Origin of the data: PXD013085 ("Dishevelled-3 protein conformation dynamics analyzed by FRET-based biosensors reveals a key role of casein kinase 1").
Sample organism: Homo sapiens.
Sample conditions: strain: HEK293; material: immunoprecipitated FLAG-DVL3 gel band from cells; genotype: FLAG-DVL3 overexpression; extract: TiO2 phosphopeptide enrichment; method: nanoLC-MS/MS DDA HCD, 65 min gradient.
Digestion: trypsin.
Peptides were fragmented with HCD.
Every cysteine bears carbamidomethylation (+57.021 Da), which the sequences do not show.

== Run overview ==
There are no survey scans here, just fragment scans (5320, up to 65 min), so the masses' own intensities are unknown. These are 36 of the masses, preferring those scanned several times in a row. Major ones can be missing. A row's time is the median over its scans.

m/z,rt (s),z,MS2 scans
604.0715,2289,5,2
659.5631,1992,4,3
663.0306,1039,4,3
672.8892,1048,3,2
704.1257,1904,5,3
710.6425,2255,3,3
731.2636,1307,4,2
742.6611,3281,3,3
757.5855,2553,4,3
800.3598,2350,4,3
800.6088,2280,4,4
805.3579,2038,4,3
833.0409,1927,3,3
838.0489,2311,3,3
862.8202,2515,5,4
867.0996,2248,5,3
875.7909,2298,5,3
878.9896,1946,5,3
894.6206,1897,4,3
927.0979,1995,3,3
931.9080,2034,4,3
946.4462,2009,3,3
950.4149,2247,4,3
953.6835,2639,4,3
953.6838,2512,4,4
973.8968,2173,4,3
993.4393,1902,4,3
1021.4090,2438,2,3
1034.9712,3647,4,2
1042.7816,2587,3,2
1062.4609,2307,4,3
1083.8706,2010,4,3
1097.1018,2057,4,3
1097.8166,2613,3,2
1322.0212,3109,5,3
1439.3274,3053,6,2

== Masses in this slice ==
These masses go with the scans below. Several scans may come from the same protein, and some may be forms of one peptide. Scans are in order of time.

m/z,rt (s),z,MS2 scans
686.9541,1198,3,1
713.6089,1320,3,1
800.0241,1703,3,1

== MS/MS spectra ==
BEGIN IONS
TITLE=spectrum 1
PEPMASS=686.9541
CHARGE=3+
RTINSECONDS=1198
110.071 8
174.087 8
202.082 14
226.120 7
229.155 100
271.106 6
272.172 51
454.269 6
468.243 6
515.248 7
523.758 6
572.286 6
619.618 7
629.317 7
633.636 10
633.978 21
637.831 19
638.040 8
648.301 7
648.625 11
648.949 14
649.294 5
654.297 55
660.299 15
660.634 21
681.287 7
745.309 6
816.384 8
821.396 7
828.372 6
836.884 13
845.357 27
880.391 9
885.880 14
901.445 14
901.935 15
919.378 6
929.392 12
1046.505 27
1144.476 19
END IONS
Assigned peaks: y2+ +PR (272.172); y13++ (885.880); y14++ +S (929.392); b2+ +NS (202.082); y13-H3PO4++ (836.884); y14-H3PO4++ (880.391); b3-H2O+ (271.106); b14-H3PO4++ (845.357); a2+ (174.087); prec-H3PO4+++ (654.297); prec-NH3+++ (681.287)
Proposed peptides:
* NSSPEDRYEEQERS[Phospho]PR, tentative, 60%

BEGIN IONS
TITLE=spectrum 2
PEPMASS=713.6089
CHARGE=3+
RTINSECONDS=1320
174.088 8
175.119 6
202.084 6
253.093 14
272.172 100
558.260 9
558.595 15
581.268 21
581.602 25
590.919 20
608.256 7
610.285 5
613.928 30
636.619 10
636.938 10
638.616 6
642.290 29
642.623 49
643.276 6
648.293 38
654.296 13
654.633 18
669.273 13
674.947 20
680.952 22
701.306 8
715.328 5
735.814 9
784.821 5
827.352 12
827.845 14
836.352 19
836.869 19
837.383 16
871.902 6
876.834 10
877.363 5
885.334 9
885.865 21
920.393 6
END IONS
Assigned peaks: y1+ +R (175.119); y2+ +P (272.172); y10++ (715.328); y13++ +PED (885.865); y13+++ (590.919); b2+ +NS (202.084); y13-NH3++ (877.363); y14-H3PO4++ (920.393); b14-H3PO4++ (885.334); a2+ (174.088); prec-H3PO4+++ (680.952)
Proposed peptides:
* NSS[Phospho]PEDRYEEQERS[Phospho]PR, fairly confident, 85%

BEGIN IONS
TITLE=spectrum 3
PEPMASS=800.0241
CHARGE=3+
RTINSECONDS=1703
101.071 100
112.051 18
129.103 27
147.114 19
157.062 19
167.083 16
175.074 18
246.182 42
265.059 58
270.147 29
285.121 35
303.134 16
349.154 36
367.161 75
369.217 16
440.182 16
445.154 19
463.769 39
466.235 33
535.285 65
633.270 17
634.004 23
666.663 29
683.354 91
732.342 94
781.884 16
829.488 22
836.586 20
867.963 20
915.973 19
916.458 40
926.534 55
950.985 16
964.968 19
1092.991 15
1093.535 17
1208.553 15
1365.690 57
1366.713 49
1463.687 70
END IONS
Assigned peaks: y1+ +K (147.114); y2+ +V (246.182); y7+ (829.488); y8+ +P (926.534); y8++ (463.769); y9+ +S[Phospho] (1093.535); y10+ +D (1208.553); y13+ +PAS (1463.687); y13++ (732.342); y14++ +V (781.884); y17++ +PTA (916.458); b2+ +SS (175.074); b3+ +Q (303.134); y1-H2O+ (129.103); y13-H3PO4+ (1365.690); y13-H3PO4++ (683.354); b2-H2O+ (157.062); b3-H2O+ (285.121); PS[Phospho] internal (265.059); PTA internal (270.147); PTAV internal (369.217); PS[Phospho]PTAV internal (633.270); imm(Q) (101.071)
Proposed peptides:
* SSQPS[Phospho]PTAVPASDS[Phospho]PPTKQEVK, fairly confident, 90%

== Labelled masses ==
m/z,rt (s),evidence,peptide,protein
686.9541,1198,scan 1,NSSPEDRYEEQERS[Phospho]PR (uncertain),"CWC22, if the peptide is right"
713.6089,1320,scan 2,NSS[Phospho]PEDRYEEQERS[Phospho]PR,CWC22
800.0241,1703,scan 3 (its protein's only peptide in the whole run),SSQPS[Phospho]PTAVPASDS[Phospho]PPTKQEVK,MAP7D1 (rests on one peptide)